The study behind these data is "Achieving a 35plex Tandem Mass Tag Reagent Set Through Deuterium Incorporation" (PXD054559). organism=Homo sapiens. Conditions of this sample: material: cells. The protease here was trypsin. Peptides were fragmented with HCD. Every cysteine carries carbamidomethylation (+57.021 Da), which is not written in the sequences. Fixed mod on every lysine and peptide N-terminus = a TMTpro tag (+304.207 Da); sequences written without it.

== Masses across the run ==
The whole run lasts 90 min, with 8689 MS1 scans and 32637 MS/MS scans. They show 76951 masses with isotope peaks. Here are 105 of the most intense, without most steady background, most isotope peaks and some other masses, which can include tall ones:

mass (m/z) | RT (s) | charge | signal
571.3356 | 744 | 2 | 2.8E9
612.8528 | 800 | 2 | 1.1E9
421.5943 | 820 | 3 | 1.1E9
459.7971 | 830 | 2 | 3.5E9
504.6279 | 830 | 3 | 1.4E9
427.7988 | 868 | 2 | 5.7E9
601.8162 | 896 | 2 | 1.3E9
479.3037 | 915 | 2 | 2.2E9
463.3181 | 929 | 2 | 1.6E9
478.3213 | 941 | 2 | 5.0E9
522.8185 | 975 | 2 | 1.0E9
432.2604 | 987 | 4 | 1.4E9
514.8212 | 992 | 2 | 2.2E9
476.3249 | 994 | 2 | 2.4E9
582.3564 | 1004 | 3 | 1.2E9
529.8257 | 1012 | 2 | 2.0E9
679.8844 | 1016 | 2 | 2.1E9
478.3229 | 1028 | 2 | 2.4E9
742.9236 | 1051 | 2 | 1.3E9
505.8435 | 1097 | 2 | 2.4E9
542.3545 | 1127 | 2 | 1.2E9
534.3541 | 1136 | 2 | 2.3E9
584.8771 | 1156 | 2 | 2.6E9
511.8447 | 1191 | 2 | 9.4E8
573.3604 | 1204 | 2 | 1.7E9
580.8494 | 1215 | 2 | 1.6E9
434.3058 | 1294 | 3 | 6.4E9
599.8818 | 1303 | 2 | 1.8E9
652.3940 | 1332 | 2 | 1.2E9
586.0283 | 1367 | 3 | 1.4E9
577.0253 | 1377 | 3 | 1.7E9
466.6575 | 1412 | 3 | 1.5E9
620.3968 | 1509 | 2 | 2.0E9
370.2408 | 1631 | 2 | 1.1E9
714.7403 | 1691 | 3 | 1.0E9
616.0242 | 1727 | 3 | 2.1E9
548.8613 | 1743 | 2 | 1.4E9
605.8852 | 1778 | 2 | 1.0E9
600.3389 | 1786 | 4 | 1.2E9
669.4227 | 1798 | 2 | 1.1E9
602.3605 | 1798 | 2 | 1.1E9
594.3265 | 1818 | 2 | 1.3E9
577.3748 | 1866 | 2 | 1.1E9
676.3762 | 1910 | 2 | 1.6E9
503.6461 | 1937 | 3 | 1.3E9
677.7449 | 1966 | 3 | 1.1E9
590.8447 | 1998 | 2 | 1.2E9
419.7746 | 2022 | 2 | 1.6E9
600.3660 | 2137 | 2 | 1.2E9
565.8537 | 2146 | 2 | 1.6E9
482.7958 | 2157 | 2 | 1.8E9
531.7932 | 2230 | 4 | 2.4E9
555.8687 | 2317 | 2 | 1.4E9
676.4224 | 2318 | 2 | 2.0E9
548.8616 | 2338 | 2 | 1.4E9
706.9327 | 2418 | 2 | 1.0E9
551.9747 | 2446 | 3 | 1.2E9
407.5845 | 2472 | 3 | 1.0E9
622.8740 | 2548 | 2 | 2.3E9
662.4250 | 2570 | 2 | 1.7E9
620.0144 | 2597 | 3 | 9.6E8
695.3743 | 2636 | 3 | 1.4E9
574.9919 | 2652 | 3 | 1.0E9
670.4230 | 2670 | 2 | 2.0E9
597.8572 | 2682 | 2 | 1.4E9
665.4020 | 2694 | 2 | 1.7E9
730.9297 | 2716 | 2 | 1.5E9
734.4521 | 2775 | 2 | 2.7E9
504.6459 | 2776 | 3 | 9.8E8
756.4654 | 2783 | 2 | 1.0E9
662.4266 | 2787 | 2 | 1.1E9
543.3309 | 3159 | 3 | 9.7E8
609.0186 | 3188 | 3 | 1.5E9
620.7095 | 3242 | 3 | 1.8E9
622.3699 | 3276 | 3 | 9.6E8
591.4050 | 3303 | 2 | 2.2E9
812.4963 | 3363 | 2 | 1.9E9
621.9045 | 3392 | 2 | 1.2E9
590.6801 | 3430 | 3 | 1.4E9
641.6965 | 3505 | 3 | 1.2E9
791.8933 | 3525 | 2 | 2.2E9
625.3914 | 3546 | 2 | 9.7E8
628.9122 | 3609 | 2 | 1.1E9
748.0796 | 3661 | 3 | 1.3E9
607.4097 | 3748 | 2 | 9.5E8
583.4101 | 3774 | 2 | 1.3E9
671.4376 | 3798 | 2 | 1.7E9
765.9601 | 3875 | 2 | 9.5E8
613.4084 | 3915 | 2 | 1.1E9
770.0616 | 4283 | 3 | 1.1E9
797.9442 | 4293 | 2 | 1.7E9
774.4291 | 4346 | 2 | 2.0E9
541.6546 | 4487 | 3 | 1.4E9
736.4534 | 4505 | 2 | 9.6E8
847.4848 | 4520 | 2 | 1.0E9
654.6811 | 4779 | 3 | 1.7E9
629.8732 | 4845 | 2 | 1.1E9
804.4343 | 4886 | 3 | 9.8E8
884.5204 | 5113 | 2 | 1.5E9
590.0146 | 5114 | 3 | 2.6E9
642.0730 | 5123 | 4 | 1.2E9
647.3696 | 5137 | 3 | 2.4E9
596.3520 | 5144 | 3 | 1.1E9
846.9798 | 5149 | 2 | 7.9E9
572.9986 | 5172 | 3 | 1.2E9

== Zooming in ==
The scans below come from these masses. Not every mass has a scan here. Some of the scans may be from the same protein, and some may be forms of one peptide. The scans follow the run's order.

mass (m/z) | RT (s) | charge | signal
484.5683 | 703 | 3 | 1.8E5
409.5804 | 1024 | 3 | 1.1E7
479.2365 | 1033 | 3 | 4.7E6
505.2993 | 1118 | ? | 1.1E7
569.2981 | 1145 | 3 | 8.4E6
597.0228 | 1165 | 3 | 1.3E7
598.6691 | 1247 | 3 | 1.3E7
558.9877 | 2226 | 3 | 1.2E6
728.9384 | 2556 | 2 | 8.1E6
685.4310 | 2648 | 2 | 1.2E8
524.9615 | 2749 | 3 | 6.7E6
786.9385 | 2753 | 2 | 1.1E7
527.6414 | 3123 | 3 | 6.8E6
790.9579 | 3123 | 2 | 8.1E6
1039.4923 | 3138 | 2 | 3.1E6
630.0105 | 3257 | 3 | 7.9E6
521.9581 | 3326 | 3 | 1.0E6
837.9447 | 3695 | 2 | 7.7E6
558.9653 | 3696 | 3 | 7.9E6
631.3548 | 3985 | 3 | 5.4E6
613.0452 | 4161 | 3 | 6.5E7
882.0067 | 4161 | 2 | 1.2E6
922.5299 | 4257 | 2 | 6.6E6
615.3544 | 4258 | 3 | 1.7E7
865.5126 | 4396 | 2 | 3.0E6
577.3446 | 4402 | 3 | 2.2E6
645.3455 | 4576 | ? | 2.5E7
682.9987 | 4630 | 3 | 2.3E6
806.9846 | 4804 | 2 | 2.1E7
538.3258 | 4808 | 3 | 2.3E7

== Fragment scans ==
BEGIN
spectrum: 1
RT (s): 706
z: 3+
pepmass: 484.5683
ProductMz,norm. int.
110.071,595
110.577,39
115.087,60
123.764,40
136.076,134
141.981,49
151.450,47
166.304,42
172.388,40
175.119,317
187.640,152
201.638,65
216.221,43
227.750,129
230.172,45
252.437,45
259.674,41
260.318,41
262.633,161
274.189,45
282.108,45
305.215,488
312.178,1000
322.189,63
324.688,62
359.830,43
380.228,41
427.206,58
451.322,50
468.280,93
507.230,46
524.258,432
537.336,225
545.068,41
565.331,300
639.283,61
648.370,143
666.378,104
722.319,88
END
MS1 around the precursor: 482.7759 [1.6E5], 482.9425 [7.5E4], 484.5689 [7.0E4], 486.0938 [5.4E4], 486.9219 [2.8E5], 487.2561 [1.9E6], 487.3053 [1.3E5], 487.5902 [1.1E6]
Marked peaks:
| m/z | ion |
|---|---|
| 175.119 | y1 +R |
| 312.178 | y2 +H |
| 427.206 | y3 +D |
| 524.258 | y4 +P |
| 262.633 | y4(2+) |
| 639.283 | y5 +D |
| 565.331 | b2 +PY |
| 666.378 | b3 +T |
| 507.230 | y4-NH3 |
| 722.319 | y6-CH4SO |
| 648.370 | b3-H2O |
| 537.336 | a2 |
| 110.071 | imm H |
| 136.076 | imm Y |
| 305.215 | whole tag |
Peptide call: PYTM(+15.99)DPDHR
Assignment confidence: 0.99

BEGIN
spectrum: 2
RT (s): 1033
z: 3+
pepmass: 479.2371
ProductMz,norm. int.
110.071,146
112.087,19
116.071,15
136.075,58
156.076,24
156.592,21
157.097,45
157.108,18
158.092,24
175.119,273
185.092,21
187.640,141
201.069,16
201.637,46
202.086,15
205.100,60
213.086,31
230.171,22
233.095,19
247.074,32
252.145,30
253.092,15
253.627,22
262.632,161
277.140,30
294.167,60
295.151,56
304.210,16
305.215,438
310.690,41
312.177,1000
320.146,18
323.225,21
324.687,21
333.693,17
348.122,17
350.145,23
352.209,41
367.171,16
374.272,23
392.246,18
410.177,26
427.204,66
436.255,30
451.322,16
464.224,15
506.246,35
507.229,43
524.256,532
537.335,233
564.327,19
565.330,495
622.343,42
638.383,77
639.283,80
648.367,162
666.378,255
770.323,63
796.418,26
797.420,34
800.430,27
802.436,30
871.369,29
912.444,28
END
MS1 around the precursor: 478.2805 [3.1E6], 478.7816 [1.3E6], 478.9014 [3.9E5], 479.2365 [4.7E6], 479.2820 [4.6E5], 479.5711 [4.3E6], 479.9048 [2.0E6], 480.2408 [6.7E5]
Against scan 1, the neutral mass is about 15.99 Da lighter. Recurring here: that scan's b2, b3, y1, y2, y3, y4, y4(2+) and y5.
Marked peaks:
| m/z | ion |
|---|---|
| 175.119 | y1 +R |
| 312.177 | y2 +H |
| 156.592 | y2(2+) |
| 427.204 | y3 +D |
| 524.256 | y4 +P |
| 262.632 | y4(2+) |
| 639.283 | y5 +D |
| 320.146 | y5(2+) |
| 770.323 | y6 +M |
| 871.369 | y7 +T |
| 565.330 | b2 +PY |
| 666.378 | b3 +T |
| 797.420 | b4 +M |
| 912.444 | b5 +D |
| 157.108 | y1-H2O |
| 158.092 | y1-NH3 |
| 294.167 | y2-H2O |
| 295.151 | y2-NH3 |
| 410.177 | y3-NH3 |
| 205.100 | y3-H2O(2+) |
| 506.246 | y4-H2O |
| 507.229 | y4-NH3 |
| 253.627 | y4-H2O(2+) |
| 648.367 | b3-H2O |
| 374.272 | a1 |
| 537.335 | a2 |
| 638.383 | a3 |
| 185.092 | int DP-CO |
| 213.086 | int DP |
| 233.095 | int TM |
| 247.074 | int MD |
| 253.092 | int DH |
| 348.122 | int TMD |
| 350.145 | int PDH |
| 110.071 | imm H |
| 112.087 | imm R-NH3 |
| 136.075 | imm Y |
| 305.215 | whole tag |
Peptide call: PYTMDPDHR
Assignment confidence: 0.99

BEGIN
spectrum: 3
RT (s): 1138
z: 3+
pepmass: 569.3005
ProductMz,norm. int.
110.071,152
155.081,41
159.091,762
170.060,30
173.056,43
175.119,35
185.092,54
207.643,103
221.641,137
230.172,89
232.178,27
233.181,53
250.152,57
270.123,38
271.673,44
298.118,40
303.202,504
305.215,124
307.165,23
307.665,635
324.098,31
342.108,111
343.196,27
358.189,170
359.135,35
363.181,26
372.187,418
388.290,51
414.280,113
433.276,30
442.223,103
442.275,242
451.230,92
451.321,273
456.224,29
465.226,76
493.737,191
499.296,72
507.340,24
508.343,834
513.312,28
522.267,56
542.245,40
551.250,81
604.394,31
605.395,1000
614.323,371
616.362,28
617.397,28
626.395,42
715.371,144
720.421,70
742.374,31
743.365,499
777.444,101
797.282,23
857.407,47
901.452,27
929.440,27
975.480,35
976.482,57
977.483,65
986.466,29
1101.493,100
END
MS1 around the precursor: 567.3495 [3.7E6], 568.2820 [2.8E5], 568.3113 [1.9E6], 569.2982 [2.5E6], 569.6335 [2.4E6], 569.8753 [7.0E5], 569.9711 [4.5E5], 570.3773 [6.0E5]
Marked peaks:
| m/z | ion |
|---|---|
| 451.321 | y1 +K |
| 508.343 | y2 +G |
| 605.395 | y3 +P |
| 303.202 | y3(2+) |
| 720.421 | y4 +D |
| 777.444 | y5 +G |
| 442.275 | b1 +H |
| 221.641 | b1(2+) |
| 499.296 | b2 +G |
| 250.152 | b2(2+) |
| 614.323 | b3 +D |
| 307.665 | b3(2+) |
| 743.365 | b4 +E |
| 372.187 | b4(2+) |
| 929.440 | b5 +W |
| 465.226 | b5(2+) |
| 986.466 | b6 +G |
| 493.737 | b6(2+) |
| 1101.493 | b7 +D |
| 551.250 | b7(2+) |
| 363.181 | b4-H2O(2+) |
| 456.224 | b5-H2O(2+) |
| 542.245 | b7-H2O(2+) |
| 414.280 | a1 |
| 715.371 | a4 |
| 901.452 | a5 |
| 155.081 | int PG |
| 173.056 | int GD |
| 359.135 | int WGD |
| 110.071 | imm H |
| 159.091 | imm W |
| 305.215 | whole tag |
Peptide call: HGDEWGDPGK
Assignment confidence: 0.99

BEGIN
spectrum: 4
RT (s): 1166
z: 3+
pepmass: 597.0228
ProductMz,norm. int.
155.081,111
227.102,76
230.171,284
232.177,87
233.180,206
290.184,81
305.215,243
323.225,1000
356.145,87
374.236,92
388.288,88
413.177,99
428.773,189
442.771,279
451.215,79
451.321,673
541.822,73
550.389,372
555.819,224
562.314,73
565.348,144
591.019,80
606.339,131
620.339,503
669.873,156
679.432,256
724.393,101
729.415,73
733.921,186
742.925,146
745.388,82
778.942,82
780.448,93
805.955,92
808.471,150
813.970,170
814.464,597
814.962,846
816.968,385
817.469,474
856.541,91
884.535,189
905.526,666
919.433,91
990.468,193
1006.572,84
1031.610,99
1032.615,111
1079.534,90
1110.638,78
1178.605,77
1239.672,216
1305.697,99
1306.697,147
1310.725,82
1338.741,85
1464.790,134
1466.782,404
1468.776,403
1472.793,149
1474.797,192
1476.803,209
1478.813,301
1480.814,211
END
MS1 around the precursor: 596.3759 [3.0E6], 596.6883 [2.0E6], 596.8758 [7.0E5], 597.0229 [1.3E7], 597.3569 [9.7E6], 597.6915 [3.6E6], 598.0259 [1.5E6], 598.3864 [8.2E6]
Marked peaks: no assignments
Peptide call: no reliable match

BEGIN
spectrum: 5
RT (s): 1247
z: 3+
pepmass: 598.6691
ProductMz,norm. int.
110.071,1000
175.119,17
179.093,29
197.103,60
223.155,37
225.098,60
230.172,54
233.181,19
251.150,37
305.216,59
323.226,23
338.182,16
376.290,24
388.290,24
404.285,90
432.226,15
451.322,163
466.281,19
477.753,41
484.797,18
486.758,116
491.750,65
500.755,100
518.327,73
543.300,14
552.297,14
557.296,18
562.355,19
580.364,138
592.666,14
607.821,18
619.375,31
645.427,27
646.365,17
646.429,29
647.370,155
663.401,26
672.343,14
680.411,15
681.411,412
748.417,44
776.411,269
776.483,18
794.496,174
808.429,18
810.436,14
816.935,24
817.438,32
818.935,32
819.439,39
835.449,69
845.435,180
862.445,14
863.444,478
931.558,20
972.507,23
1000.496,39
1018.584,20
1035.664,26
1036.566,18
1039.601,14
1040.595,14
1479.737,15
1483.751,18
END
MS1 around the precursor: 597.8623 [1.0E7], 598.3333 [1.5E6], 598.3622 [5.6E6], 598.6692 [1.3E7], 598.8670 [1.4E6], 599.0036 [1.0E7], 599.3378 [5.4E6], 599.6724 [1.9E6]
Marked peaks:
| m/z | ion |
|---|---|
| 451.322 | y1 +K |
| 580.364 | y2 +E |
| 681.411 | y3 +T |
| 794.496 | y4 +L |
| 931.558 | y5 +H |
| 466.281 | y5(2+) |
| 1018.584 | y6 +S |
| 404.285 | b1 +V |
| 518.327 | b2 +N |
| 647.370 | b3 +E |
| 776.411 | b4 +E |
| 863.444 | b5 +S |
| 1000.496 | b6 +H |
| 500.755 | b6(2+) |
| 557.296 | b7(2+) +L |
| 607.821 | b8(2+) +T |
| 672.343 | b9(2+) +E |
| 562.355 | y2-H2O |
| 663.401 | y3-H2O |
| 776.483 | y4-H2O |
| 845.435 | b5-H2O |
| 491.750 | b6-H2O(2+) |
| 376.290 | a1 |
| 619.375 | a3 |
| 748.417 | a4 |
| 835.449 | a5 |
| 972.507 | a6 |
| 592.666 | precursor-H2O(3+) |
| 197.103 | int SH-CO |
| 223.155 | int HL-CO |
| 225.098 | int SH |
| 251.150 | int HL |
| 338.182 | int SHL |
| 110.071 | imm H |
| 305.216 | whole tag |
Peptide call: VNEESHLTEK
Assignment confidence: 0.99

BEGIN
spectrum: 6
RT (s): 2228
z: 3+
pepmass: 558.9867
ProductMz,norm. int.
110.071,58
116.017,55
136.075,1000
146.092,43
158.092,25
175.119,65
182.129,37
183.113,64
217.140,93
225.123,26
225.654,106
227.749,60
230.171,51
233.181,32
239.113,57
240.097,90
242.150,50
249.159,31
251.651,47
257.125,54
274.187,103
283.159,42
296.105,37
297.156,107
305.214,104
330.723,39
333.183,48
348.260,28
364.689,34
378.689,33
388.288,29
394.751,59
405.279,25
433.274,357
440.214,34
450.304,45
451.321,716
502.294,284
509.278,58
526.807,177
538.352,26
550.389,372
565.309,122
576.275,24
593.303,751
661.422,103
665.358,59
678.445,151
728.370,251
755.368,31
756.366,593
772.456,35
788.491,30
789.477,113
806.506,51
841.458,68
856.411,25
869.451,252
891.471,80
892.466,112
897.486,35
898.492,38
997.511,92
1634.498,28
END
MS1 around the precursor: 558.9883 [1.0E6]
Marked peaks:
| m/z | ion |
|---|---|
| 451.321 | y1 +K |
| 550.389 | y2 +V |
| 678.445 | y3 +Q |
| 806.506 | y4 +Q |
| 433.274 | b1 +Q |
| 593.303 | b2 +C |
| 756.366 | b3 +Y |
| 869.451 | b4 +L |
| 997.511 | b5 +Q |
| 661.422 | y3-NH3 |
| 788.491 | y4-H2O |
| 789.477 | y4-NH3 |
| 576.275 | b2-NH3 |
| 405.279 | a1 |
| 565.309 | a2 |
| 728.370 | a3 |
| 841.458 | a4 |
| 242.150 | int LQ |
| 257.125 | int QQ |
| 136.075 | imm Y |
| 305.214 | whole tag |
Peptide call: QCYLQQVK
Assignment confidence: 0.99

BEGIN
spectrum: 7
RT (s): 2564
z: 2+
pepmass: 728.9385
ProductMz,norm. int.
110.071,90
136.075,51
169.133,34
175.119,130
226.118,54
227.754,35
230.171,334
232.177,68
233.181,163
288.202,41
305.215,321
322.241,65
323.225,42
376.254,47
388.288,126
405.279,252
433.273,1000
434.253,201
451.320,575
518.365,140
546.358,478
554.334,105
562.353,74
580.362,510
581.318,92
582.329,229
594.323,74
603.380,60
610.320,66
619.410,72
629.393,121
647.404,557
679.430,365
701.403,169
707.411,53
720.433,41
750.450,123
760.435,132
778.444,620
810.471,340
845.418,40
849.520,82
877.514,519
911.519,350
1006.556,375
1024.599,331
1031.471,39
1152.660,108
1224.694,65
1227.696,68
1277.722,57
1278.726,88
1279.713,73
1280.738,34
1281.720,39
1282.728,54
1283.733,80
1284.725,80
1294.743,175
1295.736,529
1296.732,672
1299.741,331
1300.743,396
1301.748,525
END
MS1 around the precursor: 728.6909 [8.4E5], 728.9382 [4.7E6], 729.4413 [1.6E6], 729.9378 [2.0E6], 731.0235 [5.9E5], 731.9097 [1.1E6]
Marked peaks:
| m/z | ion |
|---|---|
| 451.320 | y1 +K |
| 580.362 | y2 +E |
| 679.430 | y3 +V |
| 810.471 | y4 +M |
| 911.519 | y5 +T |
| 1024.599 | y6 +L |
| 433.273 | b1 +Q |
| 546.358 | b2 +L |
| 647.404 | b3 +T |
| 778.444 | b4 +M |
| 877.514 | b5 +V |
| 1006.556 | b6 +E |
| 562.353 | y2-H2O |
| 629.393 | b3-H2O |
| 760.435 | b4-H2O |
| 405.279 | a1 |
| 518.365 | a2 |
| 619.410 | a3 |
| 750.450 | a4 |
| 849.520 | a5 |
| 305.215 | whole tag |
Peptide call: QLTMVEK
Assignment confidence: 0.99

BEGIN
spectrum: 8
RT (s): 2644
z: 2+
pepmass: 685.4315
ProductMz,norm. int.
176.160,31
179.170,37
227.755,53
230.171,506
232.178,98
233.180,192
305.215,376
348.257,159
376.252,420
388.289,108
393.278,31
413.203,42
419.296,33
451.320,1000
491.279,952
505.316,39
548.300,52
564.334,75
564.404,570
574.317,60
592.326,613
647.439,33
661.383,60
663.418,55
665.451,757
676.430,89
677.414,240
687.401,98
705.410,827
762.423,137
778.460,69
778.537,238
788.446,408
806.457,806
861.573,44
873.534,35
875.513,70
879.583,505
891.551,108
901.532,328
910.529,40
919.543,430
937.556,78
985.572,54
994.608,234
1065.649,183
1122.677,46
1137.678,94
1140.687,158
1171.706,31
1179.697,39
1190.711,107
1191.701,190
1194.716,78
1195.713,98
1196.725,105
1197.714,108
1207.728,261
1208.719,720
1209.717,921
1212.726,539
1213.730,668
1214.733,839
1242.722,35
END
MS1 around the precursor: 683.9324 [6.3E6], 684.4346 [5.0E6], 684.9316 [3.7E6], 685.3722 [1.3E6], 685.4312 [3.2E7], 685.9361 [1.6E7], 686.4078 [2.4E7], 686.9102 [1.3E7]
Marked peaks:
| m/z | ion |
|---|---|
| 451.320 | y1 +K |
| 564.404 | y2 +L |
| 665.451 | y3 +T |
| 778.537 | y4 +L |
| 879.583 | y5 +T |
| 994.608 | y6 +D |
| 376.252 | b1 +A |
| 491.279 | b2 +D |
| 592.326 | b3 +T |
| 705.410 | b4 +L |
| 806.457 | b5 +T |
| 919.543 | b6 +L |
| 647.439 | y3-H2O |
| 861.573 | y5-H2O |
| 574.317 | b3-H2O |
| 687.401 | b4-H2O |
| 788.446 | b5-H2O |
| 901.532 | b6-H2O |
| 348.257 | a1 |
| 564.334 | a3 |
| 677.414 | a4 |
| 778.460 | a5 |
| 891.551 | a6 |
| 676.430 | precursor-H2O(2+) |
| 305.215 | whole tag |
Peptide call: ADTLTLK
Assignment confidence: 0.99

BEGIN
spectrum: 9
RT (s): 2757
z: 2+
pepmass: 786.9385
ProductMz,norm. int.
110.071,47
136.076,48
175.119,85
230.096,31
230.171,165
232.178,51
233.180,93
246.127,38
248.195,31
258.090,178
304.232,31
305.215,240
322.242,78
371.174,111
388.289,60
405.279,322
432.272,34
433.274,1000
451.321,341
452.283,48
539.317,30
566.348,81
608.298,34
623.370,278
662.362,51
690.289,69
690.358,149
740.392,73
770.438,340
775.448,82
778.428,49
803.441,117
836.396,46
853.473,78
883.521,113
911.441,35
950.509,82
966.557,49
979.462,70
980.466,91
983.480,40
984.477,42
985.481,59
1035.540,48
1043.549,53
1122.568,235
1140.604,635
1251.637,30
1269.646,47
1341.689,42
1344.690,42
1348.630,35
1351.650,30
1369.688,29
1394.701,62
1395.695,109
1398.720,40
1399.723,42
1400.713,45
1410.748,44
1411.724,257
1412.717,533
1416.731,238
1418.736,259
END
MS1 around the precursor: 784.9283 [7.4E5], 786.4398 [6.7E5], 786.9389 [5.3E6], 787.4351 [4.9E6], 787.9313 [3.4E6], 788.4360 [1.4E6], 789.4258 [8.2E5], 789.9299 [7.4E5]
Marked peaks:
| m/z | ion |
|---|---|
| 451.321 | y1 +K |
| 566.348 | y2 +D |
| 623.370 | y3 +G |
| 770.438 | y4 +F |
| 883.521 | y5 +I |
| 1043.549 | y6 +C |
| 1140.604 | y7 +P |
| 433.274 | b1 +Q |
| 690.358 | b3 +PC |
| 803.441 | b4 +I |
| 950.509 | b5 +F |
| 1122.568 | b7 +GD |
| 405.279 | a1 |
| 662.362 | a3 |
| 775.448 | a4 |
| 778.428 | precursor-NH3(2+) |
| 230.096 | int PC-CO |
| 258.090 | int PC |
| 371.174 | int PCI |
| 690.289 | int PCIFGD |
| 305.215 | whole tag |
Peptide call: QPCIFGDK
Assignment confidence: 0.99

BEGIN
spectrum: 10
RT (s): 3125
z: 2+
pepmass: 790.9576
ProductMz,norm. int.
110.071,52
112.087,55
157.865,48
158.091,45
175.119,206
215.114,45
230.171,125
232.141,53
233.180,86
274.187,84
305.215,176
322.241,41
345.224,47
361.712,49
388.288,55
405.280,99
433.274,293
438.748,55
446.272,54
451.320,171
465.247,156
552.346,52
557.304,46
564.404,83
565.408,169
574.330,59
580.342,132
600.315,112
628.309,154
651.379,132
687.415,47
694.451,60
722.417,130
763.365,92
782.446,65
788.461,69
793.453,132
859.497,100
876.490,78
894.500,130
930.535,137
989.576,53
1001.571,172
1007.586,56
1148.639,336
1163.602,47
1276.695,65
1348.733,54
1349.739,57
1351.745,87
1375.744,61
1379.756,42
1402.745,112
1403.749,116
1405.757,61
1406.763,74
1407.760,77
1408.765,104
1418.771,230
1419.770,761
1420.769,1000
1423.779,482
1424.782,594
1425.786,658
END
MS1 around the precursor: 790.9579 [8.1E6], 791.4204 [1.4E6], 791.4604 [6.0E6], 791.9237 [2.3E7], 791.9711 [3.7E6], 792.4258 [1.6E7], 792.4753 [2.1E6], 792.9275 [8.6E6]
Marked peaks:
| m/z | ion |
|---|---|
| 175.119 | y1 +R |
| 232.141 | y2 +G |
| 345.224 | y3 +I |
| 446.272 | y4 +T |
| 574.330 | y5 +Q |
| 687.415 | y6 +I |
| 788.461 | y7 +T |
| 859.497 | y8 +A |
| 930.535 | y9 +A |
| 1001.571 | y10 +A |
| 1148.639 | y11 +F |
| 433.274 | b1 +Q |
| 580.342 | b2 +F |
| 651.379 | b3 +A |
| 722.417 | b4 +A |
| 793.453 | b5 +A |
| 894.500 | b6 +T |
| 1007.586 | b7 +I |
| 158.091 | y1-NH3 |
| 215.114 | y2-NH3 |
| 557.304 | y5-NH3 |
| 876.490 | b6-H2O |
| 989.576 | b7-H2O |
| 405.280 | a1 |
| 552.346 | a2 |
| 782.446 | precursor-NH3(2+) |
| 112.087 | imm R-NH3 |
| 305.215 | whole tag |
Peptide call: QFAAATIQTIGR
Assignment confidence: 0.99

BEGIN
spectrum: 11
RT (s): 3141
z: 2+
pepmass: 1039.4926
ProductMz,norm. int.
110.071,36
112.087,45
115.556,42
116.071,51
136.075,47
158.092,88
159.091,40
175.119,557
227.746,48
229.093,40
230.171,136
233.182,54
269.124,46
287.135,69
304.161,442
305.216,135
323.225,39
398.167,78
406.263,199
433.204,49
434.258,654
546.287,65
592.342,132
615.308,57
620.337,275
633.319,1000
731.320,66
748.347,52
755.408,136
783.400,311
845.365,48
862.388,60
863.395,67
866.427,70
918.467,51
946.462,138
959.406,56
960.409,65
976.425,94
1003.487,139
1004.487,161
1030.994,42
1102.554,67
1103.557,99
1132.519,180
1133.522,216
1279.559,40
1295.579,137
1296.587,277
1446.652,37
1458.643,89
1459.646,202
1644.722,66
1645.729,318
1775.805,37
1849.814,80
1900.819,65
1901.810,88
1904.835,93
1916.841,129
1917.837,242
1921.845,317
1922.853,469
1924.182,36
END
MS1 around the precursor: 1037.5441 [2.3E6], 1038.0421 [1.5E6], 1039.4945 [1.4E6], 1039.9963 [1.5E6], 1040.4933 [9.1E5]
Marked peaks:
| m/z | ion |
|---|---|
| 175.119 | y1 +R |
| 304.161 | y2 +E |
| 433.204 | y3 +E |
| 546.287 | y4 +L |
| 633.319 | y5 +S |
| 748.347 | y6 +D |
| 862.388 | y7 +N |
| 976.425 | y8 +N |
| 1132.519 | y10 +GV |
| 1295.579 | y11 +Y |
| 1458.643 | y12 +Y |
| 1644.722 | y13 +W |
| 434.258 | b1 +E |
| 620.337 | b2 +W |
| 783.400 | b3 +Y |
| 946.462 | b4 +Y |
| 1003.487 | b5 +G |
| 1102.554 | b6 +V |
| 158.092 | y1-NH3 |
| 287.135 | y2-NH3 |
| 615.308 | y5-H2O |
| 731.320 | y6-NH3 |
| 845.365 | y7-NH3 |
| 959.406 | y8-NH3 |
| 406.263 | a1 |
| 592.342 | a2 |
| 755.408 | a3 |
| 918.467 | a4 |
| 229.093 | int NN |
| 112.087 | imm R-NH3 |
| 136.075 | imm Y |
| 159.091 | imm W |
| 305.216 | whole tag |
| 960.409 | y8-NH3+i |
| 1004.487 | b5+i |
| 1133.522 | y10+i |
Peptide call: EWYYGVNNDSLEER
Assignment confidence: 0.99

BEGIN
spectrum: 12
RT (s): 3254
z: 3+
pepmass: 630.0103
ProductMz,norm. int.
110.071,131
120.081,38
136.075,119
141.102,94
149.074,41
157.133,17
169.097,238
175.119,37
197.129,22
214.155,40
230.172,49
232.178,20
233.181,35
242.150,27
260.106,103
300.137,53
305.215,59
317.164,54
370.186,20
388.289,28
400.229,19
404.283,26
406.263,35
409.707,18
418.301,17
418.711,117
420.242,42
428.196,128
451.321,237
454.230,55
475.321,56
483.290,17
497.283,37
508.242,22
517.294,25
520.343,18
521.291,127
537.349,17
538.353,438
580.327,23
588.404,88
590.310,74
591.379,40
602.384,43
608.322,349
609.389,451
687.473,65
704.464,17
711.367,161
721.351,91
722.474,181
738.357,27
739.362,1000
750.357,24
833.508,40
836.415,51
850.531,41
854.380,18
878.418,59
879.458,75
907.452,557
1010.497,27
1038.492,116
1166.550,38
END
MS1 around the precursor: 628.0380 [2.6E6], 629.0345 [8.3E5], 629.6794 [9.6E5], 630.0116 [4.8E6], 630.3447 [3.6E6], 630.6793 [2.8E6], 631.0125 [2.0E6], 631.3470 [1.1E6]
Marked peaks:
| m/z | ion |
|---|---|
| 451.321 | y1 +K |
| 538.353 | y2 +S |
| 609.389 | y3 +A |
| 722.474 | y4 +L |
| 850.531 | y5 +Q |
| 406.263 | b1 +T |
| 521.291 | b2 +D |
| 608.322 | b3 +S |
| 739.362 | b4 +M |
| 836.415 | b5 +P |
| 907.452 | b6 +A |
| 1038.492 | b7 +M |
| 1166.550 | b8 +Q |
| 520.343 | y2-H2O |
| 591.379 | y3-H2O |
| 704.464 | y4-H2O |
| 833.508 | y5-NH3 |
| 590.310 | b3-H2O |
| 721.351 | b4-H2O |
| 580.327 | a3 |
| 711.367 | a4 |
| 879.458 | a6 |
| 1010.497 | a7 |
| 141.102 | int PA-CO |
| 169.097 | int PA |
| 214.155 | int QL-CO |
| 242.150 | int QL |
| 260.106 | int MQ |
| 300.137 | int MPA |
| 428.196 | int PAMQ |
| 305.215 | whole tag |
Peptide call: TDSMPAMQLASK
Assignment confidence: 0.99

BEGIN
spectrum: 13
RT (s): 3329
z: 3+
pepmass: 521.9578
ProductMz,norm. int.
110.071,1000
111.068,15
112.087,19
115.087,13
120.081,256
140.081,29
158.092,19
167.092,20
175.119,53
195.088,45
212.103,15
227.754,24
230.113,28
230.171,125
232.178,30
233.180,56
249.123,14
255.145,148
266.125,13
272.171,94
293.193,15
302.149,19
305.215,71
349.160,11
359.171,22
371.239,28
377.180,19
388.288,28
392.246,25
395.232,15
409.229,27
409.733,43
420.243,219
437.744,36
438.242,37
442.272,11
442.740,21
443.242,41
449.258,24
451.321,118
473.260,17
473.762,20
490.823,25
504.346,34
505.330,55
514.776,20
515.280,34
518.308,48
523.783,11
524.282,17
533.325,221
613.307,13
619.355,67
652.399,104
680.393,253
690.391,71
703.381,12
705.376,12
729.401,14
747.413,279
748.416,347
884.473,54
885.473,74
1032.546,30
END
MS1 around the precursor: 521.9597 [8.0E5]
Marked peaks:
| m/z | ion |
|---|---|
| 175.119 | y1 +R |
| 272.171 | y2 +P |
| 371.239 | y3 +V |
| 518.308 | y4 +F |
| 619.355 | y5 +T |
| 690.391 | y6 +A |
| 747.413 | y7 +G |
| 884.473 | y8 +H |
| 442.740 | y8(2+) |
| 420.243 | b1 +D |
| 533.325 | b2 +L |
| 680.393 | b3 +F |
| 409.229 | b4(2+) +H |
| 437.744 | b5(2+) +G |
| 473.260 | b6(2+) +A |
| 523.783 | b7(2+) +T |
| 158.092 | y1-NH3 |
| 255.145 | y2-NH3 |
| 729.401 | y7-H2O |
| 514.776 | b7-H2O(2+) |
| 392.246 | a1 |
| 505.330 | a2 |
| 652.399 | a3 |
| 167.092 | int HG-CO |
| 195.088 | int HG |
| 212.103 | int GAT-H2O |
| 230.113 | int GAT |
| 249.123 | int TF |
| 266.125 | int HGA |
| 377.180 | int GATF |
| 110.071 | imm H |
| 112.087 | imm R-NH3 |
| 120.081 | imm F |
| 305.215 | whole tag |
| 438.242 | b5(2+)+i |
Peptide call: DLFHGATFVPR
Assignment confidence: 0.99

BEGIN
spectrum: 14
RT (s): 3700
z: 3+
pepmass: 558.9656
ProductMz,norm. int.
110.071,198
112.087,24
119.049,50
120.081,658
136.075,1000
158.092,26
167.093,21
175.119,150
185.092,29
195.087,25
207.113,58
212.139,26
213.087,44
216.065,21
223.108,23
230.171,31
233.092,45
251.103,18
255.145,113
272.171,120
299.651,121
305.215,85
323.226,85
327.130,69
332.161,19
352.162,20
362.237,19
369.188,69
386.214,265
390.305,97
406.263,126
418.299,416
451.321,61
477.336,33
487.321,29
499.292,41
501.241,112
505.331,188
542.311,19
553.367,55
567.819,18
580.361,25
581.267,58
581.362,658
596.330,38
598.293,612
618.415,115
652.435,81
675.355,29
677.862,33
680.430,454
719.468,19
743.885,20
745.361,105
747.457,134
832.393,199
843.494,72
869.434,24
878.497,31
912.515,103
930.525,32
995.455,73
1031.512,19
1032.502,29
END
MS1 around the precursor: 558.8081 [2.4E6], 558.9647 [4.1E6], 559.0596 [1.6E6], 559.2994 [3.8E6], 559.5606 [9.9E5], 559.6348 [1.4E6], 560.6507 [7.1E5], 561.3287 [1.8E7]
Marked peaks:
| m/z | ion |
|---|---|
| 175.119 | y1 +R |
| 272.171 | y2 +P |
| 386.214 | y3 +N |
| 501.241 | y4 +D |
| 598.293 | y5 +P |
| 299.651 | y5(2+) |
| 745.361 | y6 +F |
| 832.393 | y7 +S |
| 995.455 | y8 +Y |
| 418.299 | b1 +I |
| 581.362 | b2 +Y |
| 680.430 | b3 +V |
| 843.494 | b4 +Y |
| 930.525 | b5 +S |
| 158.092 | y1-NH3 |
| 255.145 | y2-NH3 |
| 369.188 | y3-NH3 |
| 581.267 | y5-NH3 |
| 912.515 | b5-H2O |
| 390.305 | a1 |
| 553.367 | a2 |
| 652.435 | a3 |
| 185.092 | int PD-CO |
| 213.087 | int PD |
| 223.108 | int YS-CO |
| 233.092 | int YS-H2O |
| 251.103 | int YS |
| 327.130 | int PDN |
| 332.161 | int SFP |
| 112.087 | imm R-NH3 |
| 120.081 | imm F |
| 136.075 | imm Y |
| 305.215 | whole tag |
Peptide call: IYVYSFPDNPR
Assignment confidence: 0.99

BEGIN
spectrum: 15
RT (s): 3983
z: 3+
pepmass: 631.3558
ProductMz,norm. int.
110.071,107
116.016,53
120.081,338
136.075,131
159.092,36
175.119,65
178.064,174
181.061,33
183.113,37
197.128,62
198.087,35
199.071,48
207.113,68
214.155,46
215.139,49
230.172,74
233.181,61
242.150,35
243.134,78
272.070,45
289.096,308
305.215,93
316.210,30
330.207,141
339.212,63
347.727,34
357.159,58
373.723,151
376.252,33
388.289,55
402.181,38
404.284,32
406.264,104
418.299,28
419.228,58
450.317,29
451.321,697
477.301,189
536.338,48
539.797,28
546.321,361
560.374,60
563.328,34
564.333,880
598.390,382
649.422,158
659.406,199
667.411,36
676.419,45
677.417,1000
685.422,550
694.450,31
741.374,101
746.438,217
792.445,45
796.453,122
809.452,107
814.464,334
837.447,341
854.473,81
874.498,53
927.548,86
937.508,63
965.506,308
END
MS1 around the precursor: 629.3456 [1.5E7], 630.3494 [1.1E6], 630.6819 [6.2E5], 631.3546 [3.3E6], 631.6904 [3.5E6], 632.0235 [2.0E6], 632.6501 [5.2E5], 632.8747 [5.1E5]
Marked peaks:
| m/z | ion |
|---|---|
| 451.321 | y1 +K |
| 598.390 | y2 +F |
| 685.422 | y3 +S |
| 814.464 | y4 +E |
| 927.548 | y5 +L |
| 406.264 | b1 +T |
| 477.301 | b2 +A |
| 564.333 | b3 +S |
| 677.417 | b4 +L |
| 837.447 | b5 +C |
| 965.506 | b6 +Q |
| 667.411 | y3-H2O |
| 796.453 | y4-H2O |
| 546.321 | b3-H2O |
| 659.406 | b4-H2O |
| 536.338 | a3 |
| 649.422 | a4 |
| 809.452 | a5 |
| 937.508 | a6 |
| 214.155 | int QL-CO |
| 215.139 | int LE-CO |
| 242.150 | int QL |
| 243.134 | int LE |
| 289.096 | int CQ |
| 402.181 | int LCQ |
| 120.081 | imm F |
| 305.215 | whole tag |
Peptide call: TASLCQLESFK
Assignment confidence: 0.99

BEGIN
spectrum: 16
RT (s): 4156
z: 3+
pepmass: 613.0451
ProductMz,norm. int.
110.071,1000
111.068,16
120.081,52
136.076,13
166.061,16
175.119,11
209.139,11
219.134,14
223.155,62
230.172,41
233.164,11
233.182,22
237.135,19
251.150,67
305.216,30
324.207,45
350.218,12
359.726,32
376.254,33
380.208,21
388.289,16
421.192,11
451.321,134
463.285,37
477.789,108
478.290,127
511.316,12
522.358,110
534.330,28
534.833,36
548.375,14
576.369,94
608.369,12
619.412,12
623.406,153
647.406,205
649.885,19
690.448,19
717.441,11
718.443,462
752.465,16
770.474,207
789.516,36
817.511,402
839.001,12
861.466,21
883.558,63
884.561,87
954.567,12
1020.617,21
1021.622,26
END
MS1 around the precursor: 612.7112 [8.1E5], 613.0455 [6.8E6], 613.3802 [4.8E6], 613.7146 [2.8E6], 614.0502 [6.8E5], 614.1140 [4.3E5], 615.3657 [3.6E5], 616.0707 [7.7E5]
Marked peaks:
| m/z | ion |
|---|---|
| 451.321 | y1 +K |
| 522.358 | y2 +A |
| 623.406 | y3 +T |
| 770.474 | y4 +F |
| 883.558 | y5 +L |
| 1020.617 | y6 +H |
| 376.254 | b1 +A |
| 463.285 | b2 +S |
| 576.369 | b3 +L |
| 647.406 | b4 +A |
| 718.443 | b5 +A |
| 817.511 | b6 +V |
| 954.567 | b7 +H |
| 477.789 | b7(2+) |
| 534.330 | b8(2+) +L |
| 752.465 | y4-H2O |
| 548.375 | a3 |
| 619.412 | a4 |
| 690.448 | a5 |
| 789.516 | a6 |
| 209.139 | int VH-CO |
| 223.155 | int HL-CO |
| 237.135 | int VH |
| 251.150 | int HL |
| 350.218 | int VHL |
| 110.071 | imm H |
| 120.081 | imm F |
| 305.216 | whole tag |
| 478.290 | b7(2+)+i |
| 534.833 | b8(2+)+i |
| 1021.622 | y6+i |
Peptide call: ASLAAVHLFTAK
Assignment confidence: 0.99

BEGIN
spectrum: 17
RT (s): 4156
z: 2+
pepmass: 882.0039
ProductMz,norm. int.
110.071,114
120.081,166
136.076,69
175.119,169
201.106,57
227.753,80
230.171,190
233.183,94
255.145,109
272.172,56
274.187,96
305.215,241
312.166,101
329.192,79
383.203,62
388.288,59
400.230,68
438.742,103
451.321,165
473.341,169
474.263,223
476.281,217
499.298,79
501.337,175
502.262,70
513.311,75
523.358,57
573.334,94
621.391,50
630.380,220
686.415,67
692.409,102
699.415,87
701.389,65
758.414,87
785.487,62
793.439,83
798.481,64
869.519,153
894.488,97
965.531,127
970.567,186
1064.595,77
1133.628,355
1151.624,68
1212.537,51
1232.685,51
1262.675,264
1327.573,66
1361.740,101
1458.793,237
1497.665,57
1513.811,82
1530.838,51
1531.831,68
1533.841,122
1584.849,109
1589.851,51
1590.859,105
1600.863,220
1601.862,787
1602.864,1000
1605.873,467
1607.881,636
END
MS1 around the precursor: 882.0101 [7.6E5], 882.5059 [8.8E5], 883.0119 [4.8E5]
Marked peaks:
| m/z | ion |
|---|---|
| 175.119 | y1 +R |
| 272.172 | y2 +P |
| 329.192 | y3 +G |
| 400.230 | y4 +A |
| 513.311 | y5 +L |
| 699.415 | y7 +SV |
| 798.481 | y8 +V |
| 869.519 | y9 +A |
| 970.567 | y10 +T |
| 1133.628 | y11 +Y |
| 1262.675 | y12 +E |
| 1361.740 | y13 +V |
| 501.337 | b2 +PV |
| 630.380 | b3 +E |
| 793.439 | b4 +Y |
| 894.488 | b5 +T |
| 965.531 | b6 +A |
| 1064.595 | b7 +V |
| 1151.624 | b8 +S |
| 255.145 | y2-NH3 |
| 312.166 | y3-NH3 |
| 383.203 | y4-NH3 |
| 1232.685 | b9-H2O |
| 473.341 | a2 |
| 136.076 | imm Y |
| 305.215 | whole tag |
Peptide call: PVEYTAVSVLAGPR
Assignment confidence: 0.99

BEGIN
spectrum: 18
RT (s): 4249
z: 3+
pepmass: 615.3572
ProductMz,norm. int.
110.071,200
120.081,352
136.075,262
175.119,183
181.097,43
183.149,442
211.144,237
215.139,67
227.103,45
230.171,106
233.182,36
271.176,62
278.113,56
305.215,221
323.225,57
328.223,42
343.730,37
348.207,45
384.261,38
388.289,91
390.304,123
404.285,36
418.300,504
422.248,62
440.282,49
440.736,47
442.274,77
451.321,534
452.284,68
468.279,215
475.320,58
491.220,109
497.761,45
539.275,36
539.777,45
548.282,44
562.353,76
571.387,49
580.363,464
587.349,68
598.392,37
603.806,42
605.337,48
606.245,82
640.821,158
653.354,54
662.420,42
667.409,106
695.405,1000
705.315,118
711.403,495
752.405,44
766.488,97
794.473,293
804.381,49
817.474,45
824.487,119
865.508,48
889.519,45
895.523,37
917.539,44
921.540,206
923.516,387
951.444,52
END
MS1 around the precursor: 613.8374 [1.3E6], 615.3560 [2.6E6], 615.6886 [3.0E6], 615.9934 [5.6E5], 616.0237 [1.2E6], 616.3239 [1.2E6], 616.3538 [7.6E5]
Marked peaks:
| m/z | ion |
|---|---|
| 451.321 | y1 +K |
| 580.363 | y2 +E |
| 711.403 | y3 +M |
| 824.487 | y4 +L |
| 921.540 | y5 +P |
| 418.300 | b1 +I |
| 695.405 | b3 +YN |
| 794.473 | b4 +V |
| 923.516 | b5 +E |
| 562.353 | y2-H2O |
| 390.304 | a1 |
| 667.409 | a3 |
| 895.523 | a5 |
| 183.149 | int PL-CO |
| 211.144 | int PL |
| 227.103 | int EP |
| 278.113 | int YN |
| 136.075 | imm Y |
| 305.215 | whole tag |
Peptide call: IYNVEPLMEK
Assignment confidence: 0.99

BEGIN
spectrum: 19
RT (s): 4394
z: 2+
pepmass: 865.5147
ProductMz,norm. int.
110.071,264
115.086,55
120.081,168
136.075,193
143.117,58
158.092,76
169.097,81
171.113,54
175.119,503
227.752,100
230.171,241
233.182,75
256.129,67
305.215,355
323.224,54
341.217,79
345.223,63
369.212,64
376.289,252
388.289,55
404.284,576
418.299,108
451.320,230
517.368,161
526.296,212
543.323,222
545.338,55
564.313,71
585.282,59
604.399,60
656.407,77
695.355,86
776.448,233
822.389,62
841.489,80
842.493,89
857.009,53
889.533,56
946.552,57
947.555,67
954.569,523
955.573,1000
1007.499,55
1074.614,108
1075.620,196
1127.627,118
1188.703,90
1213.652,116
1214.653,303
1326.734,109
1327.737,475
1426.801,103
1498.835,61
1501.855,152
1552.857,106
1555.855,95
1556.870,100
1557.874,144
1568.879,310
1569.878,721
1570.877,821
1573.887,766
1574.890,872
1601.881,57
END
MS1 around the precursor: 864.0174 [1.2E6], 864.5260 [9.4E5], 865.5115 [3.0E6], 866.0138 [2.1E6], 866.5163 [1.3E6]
Marked peaks:
| m/z | ion |
|---|---|
| 175.119 | y1 +R |
| 345.223 | y3 +GI |
| 543.323 | y5 +PT |
| 656.407 | y6 +L |
| 841.489 | y8 +GQ |
| 954.569 | y9 +L |
| 1213.652 | y12 +SGD |
| 1326.734 | y13 +L |
| 404.284 | b1 +V |
| 517.368 | b2 +L |
| 604.399 | b3 +S |
| 776.448 | b5 +GD |
| 889.533 | b6 +L |
| 946.552 | b7 +G |
| 1074.614 | b8 +Q |
| 158.092 | y1-NH3 |
| 526.296 | y5-NH3 |
| 376.289 | a1 |
| 256.129 | int PTG |
| 369.212 | int LPTG |
| 305.215 | whole tag |
| 947.555 | b7+i |
Peptide call: VLSGDLGQLPTGIR
Assignment confidence: 0.99

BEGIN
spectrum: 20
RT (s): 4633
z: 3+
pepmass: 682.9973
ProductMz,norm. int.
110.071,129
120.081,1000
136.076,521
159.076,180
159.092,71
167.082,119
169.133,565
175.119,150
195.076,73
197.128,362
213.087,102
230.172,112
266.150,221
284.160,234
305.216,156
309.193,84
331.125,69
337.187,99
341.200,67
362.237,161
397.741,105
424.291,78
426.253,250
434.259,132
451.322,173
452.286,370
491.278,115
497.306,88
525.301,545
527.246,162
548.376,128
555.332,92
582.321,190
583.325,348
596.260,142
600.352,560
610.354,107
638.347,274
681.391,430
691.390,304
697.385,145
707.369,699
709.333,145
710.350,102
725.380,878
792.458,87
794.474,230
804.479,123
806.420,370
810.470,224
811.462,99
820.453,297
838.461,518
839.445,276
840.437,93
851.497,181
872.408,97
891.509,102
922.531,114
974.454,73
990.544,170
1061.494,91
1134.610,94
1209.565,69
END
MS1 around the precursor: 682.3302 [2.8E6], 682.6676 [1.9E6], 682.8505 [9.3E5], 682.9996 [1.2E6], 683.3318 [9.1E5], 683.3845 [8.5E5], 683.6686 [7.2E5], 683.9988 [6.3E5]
Marked peaks:
| m/z | ion |
|---|---|
| 175.119 | y1 +R |
| 596.260 | y4 +NFC |
| 872.408 | y6 +YL |
| 362.237 | b1 +G |
| 525.301 | b2 +Y |
| 497.306 | a2 |
| 120.081 | imm F |
| 136.076 | imm Y |
| 305.216 | whole tag |
Peptide call: GYPSEFSTYLNFCR selected as M+2
Assignment confidence: 0.65

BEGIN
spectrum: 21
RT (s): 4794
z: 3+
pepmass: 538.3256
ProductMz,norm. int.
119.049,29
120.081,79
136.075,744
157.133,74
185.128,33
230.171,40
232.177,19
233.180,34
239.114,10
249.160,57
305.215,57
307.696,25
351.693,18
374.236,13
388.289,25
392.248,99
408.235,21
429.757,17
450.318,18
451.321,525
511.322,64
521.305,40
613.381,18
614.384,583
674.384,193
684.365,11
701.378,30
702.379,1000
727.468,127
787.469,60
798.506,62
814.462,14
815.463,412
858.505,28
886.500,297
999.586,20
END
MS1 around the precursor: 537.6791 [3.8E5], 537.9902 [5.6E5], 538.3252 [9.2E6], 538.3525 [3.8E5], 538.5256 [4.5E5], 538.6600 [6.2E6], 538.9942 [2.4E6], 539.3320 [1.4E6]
Marked peaks:
| m/z | ion |
|---|---|
| 451.321 | y1 +K |
| 614.384 | y2 +Y |
| 307.696 | y2(2+) |
| 727.468 | y3 +L |
| 798.506 | y4 +A |
| 392.248 | b1 +S |
| 702.379 | b3 +FY |
| 815.463 | b4 +L |
| 886.500 | b5 +A |
| 999.586 | b6 +L |
| 521.305 | b2-H2O |
| 684.365 | b3-H2O |
| 511.322 | a2 |
| 674.384 | a3 |
| 787.469 | a4 |
| 858.505 | a5 |
| 157.133 | int LA-CO |
| 185.128 | int LA |
| 120.081 | imm F |
| 136.075 | imm Y |
| 305.215 | whole tag |
Peptide call: SFYLALYK
Assignment confidence: 0.99

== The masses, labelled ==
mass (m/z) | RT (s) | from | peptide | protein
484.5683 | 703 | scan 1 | PYTM(+15.99)DPDHR | AP3B1
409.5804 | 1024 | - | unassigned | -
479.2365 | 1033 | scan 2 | PYTMDPDHR | AP3B1
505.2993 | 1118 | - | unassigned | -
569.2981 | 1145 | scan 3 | HGDEWGDPGK | UNK
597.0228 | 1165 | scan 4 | unassigned | -
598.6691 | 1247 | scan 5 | VNEESHLTEK | DNAAF2
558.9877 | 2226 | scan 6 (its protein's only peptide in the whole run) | QCYLQQVK | RNF213 (rests on one peptide)
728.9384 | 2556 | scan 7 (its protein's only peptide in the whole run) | QLTMVEK | CHM (rests on one peptide)
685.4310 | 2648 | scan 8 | ADTLTLK | SEPTIN2
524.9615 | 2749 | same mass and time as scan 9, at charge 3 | QPCIFGDK | AP3B1
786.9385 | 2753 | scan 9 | QPCIFGDK | AP3B1
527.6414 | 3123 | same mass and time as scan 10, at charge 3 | QFAAATIQTIGR | AP3B1
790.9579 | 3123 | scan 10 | QFAAATIQTIGR | AP3B1
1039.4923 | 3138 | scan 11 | EWYYGVNNDSLEER | DNAAF2
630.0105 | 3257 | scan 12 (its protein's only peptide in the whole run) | TDSMPAMQLASK | JMJD1C (rests on one peptide)
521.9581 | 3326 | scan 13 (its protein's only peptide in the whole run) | DLFHGATFVPR | MRPL38 (rests on one peptide)
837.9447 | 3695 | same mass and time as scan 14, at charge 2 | IYVYSFPDNPR | WDR45
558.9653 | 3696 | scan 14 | IYVYSFPDNPR | WDR45
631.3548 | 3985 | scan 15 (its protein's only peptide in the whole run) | TASLCQLESFK | TPRG1L (rests on one peptide)
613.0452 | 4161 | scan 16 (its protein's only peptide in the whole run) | ASLAAVHLFTAK | VPS51 (rests on one peptide)
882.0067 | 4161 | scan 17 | PVEYTAVSVLAGPR | NUDT9
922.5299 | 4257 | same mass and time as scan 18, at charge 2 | IYNVEPLMEK | WDR45
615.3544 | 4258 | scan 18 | IYNVEPLMEK | WDR45
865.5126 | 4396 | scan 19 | VLSGDLGQLPTGIR | PCK2
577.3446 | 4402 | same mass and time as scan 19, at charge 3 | VLSGDLGQLPTGIR | PCK2
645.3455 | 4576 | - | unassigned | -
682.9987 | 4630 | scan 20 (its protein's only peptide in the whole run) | GYPSEFSTYLNFCR selected as M+2 (uncertain) | CSNK1E, if the peptide is right (rests on one peptide)
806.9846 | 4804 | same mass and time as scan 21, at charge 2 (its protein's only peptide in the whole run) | SFYLALYK | TCF25 (rests on one peptide)
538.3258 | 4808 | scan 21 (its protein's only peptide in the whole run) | SFYLALYK | TCF25 (rests on one peptide)

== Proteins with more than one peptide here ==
- Scans 1, 2, 9 and 10: 3 peptides of AP-3 complex subunit beta-1 (AP3B1, O00203). These scans cover residues 290-298, 419-430 and 891-898 of its 1094 residues.
- Scans 5 and 11: 2 peptides of Protein kintoun (DNAAF2, Q9NVR5). These scans cover residues 610-623 and 686-695 of its 837 residues.
- Scans 14 and 18: 2 peptides of WD repeat domain phosphoinositide-interacting protein 4 (WDR45, Q9Y484). These scans cover residues 31-40 and 123-133 of its 360 residues.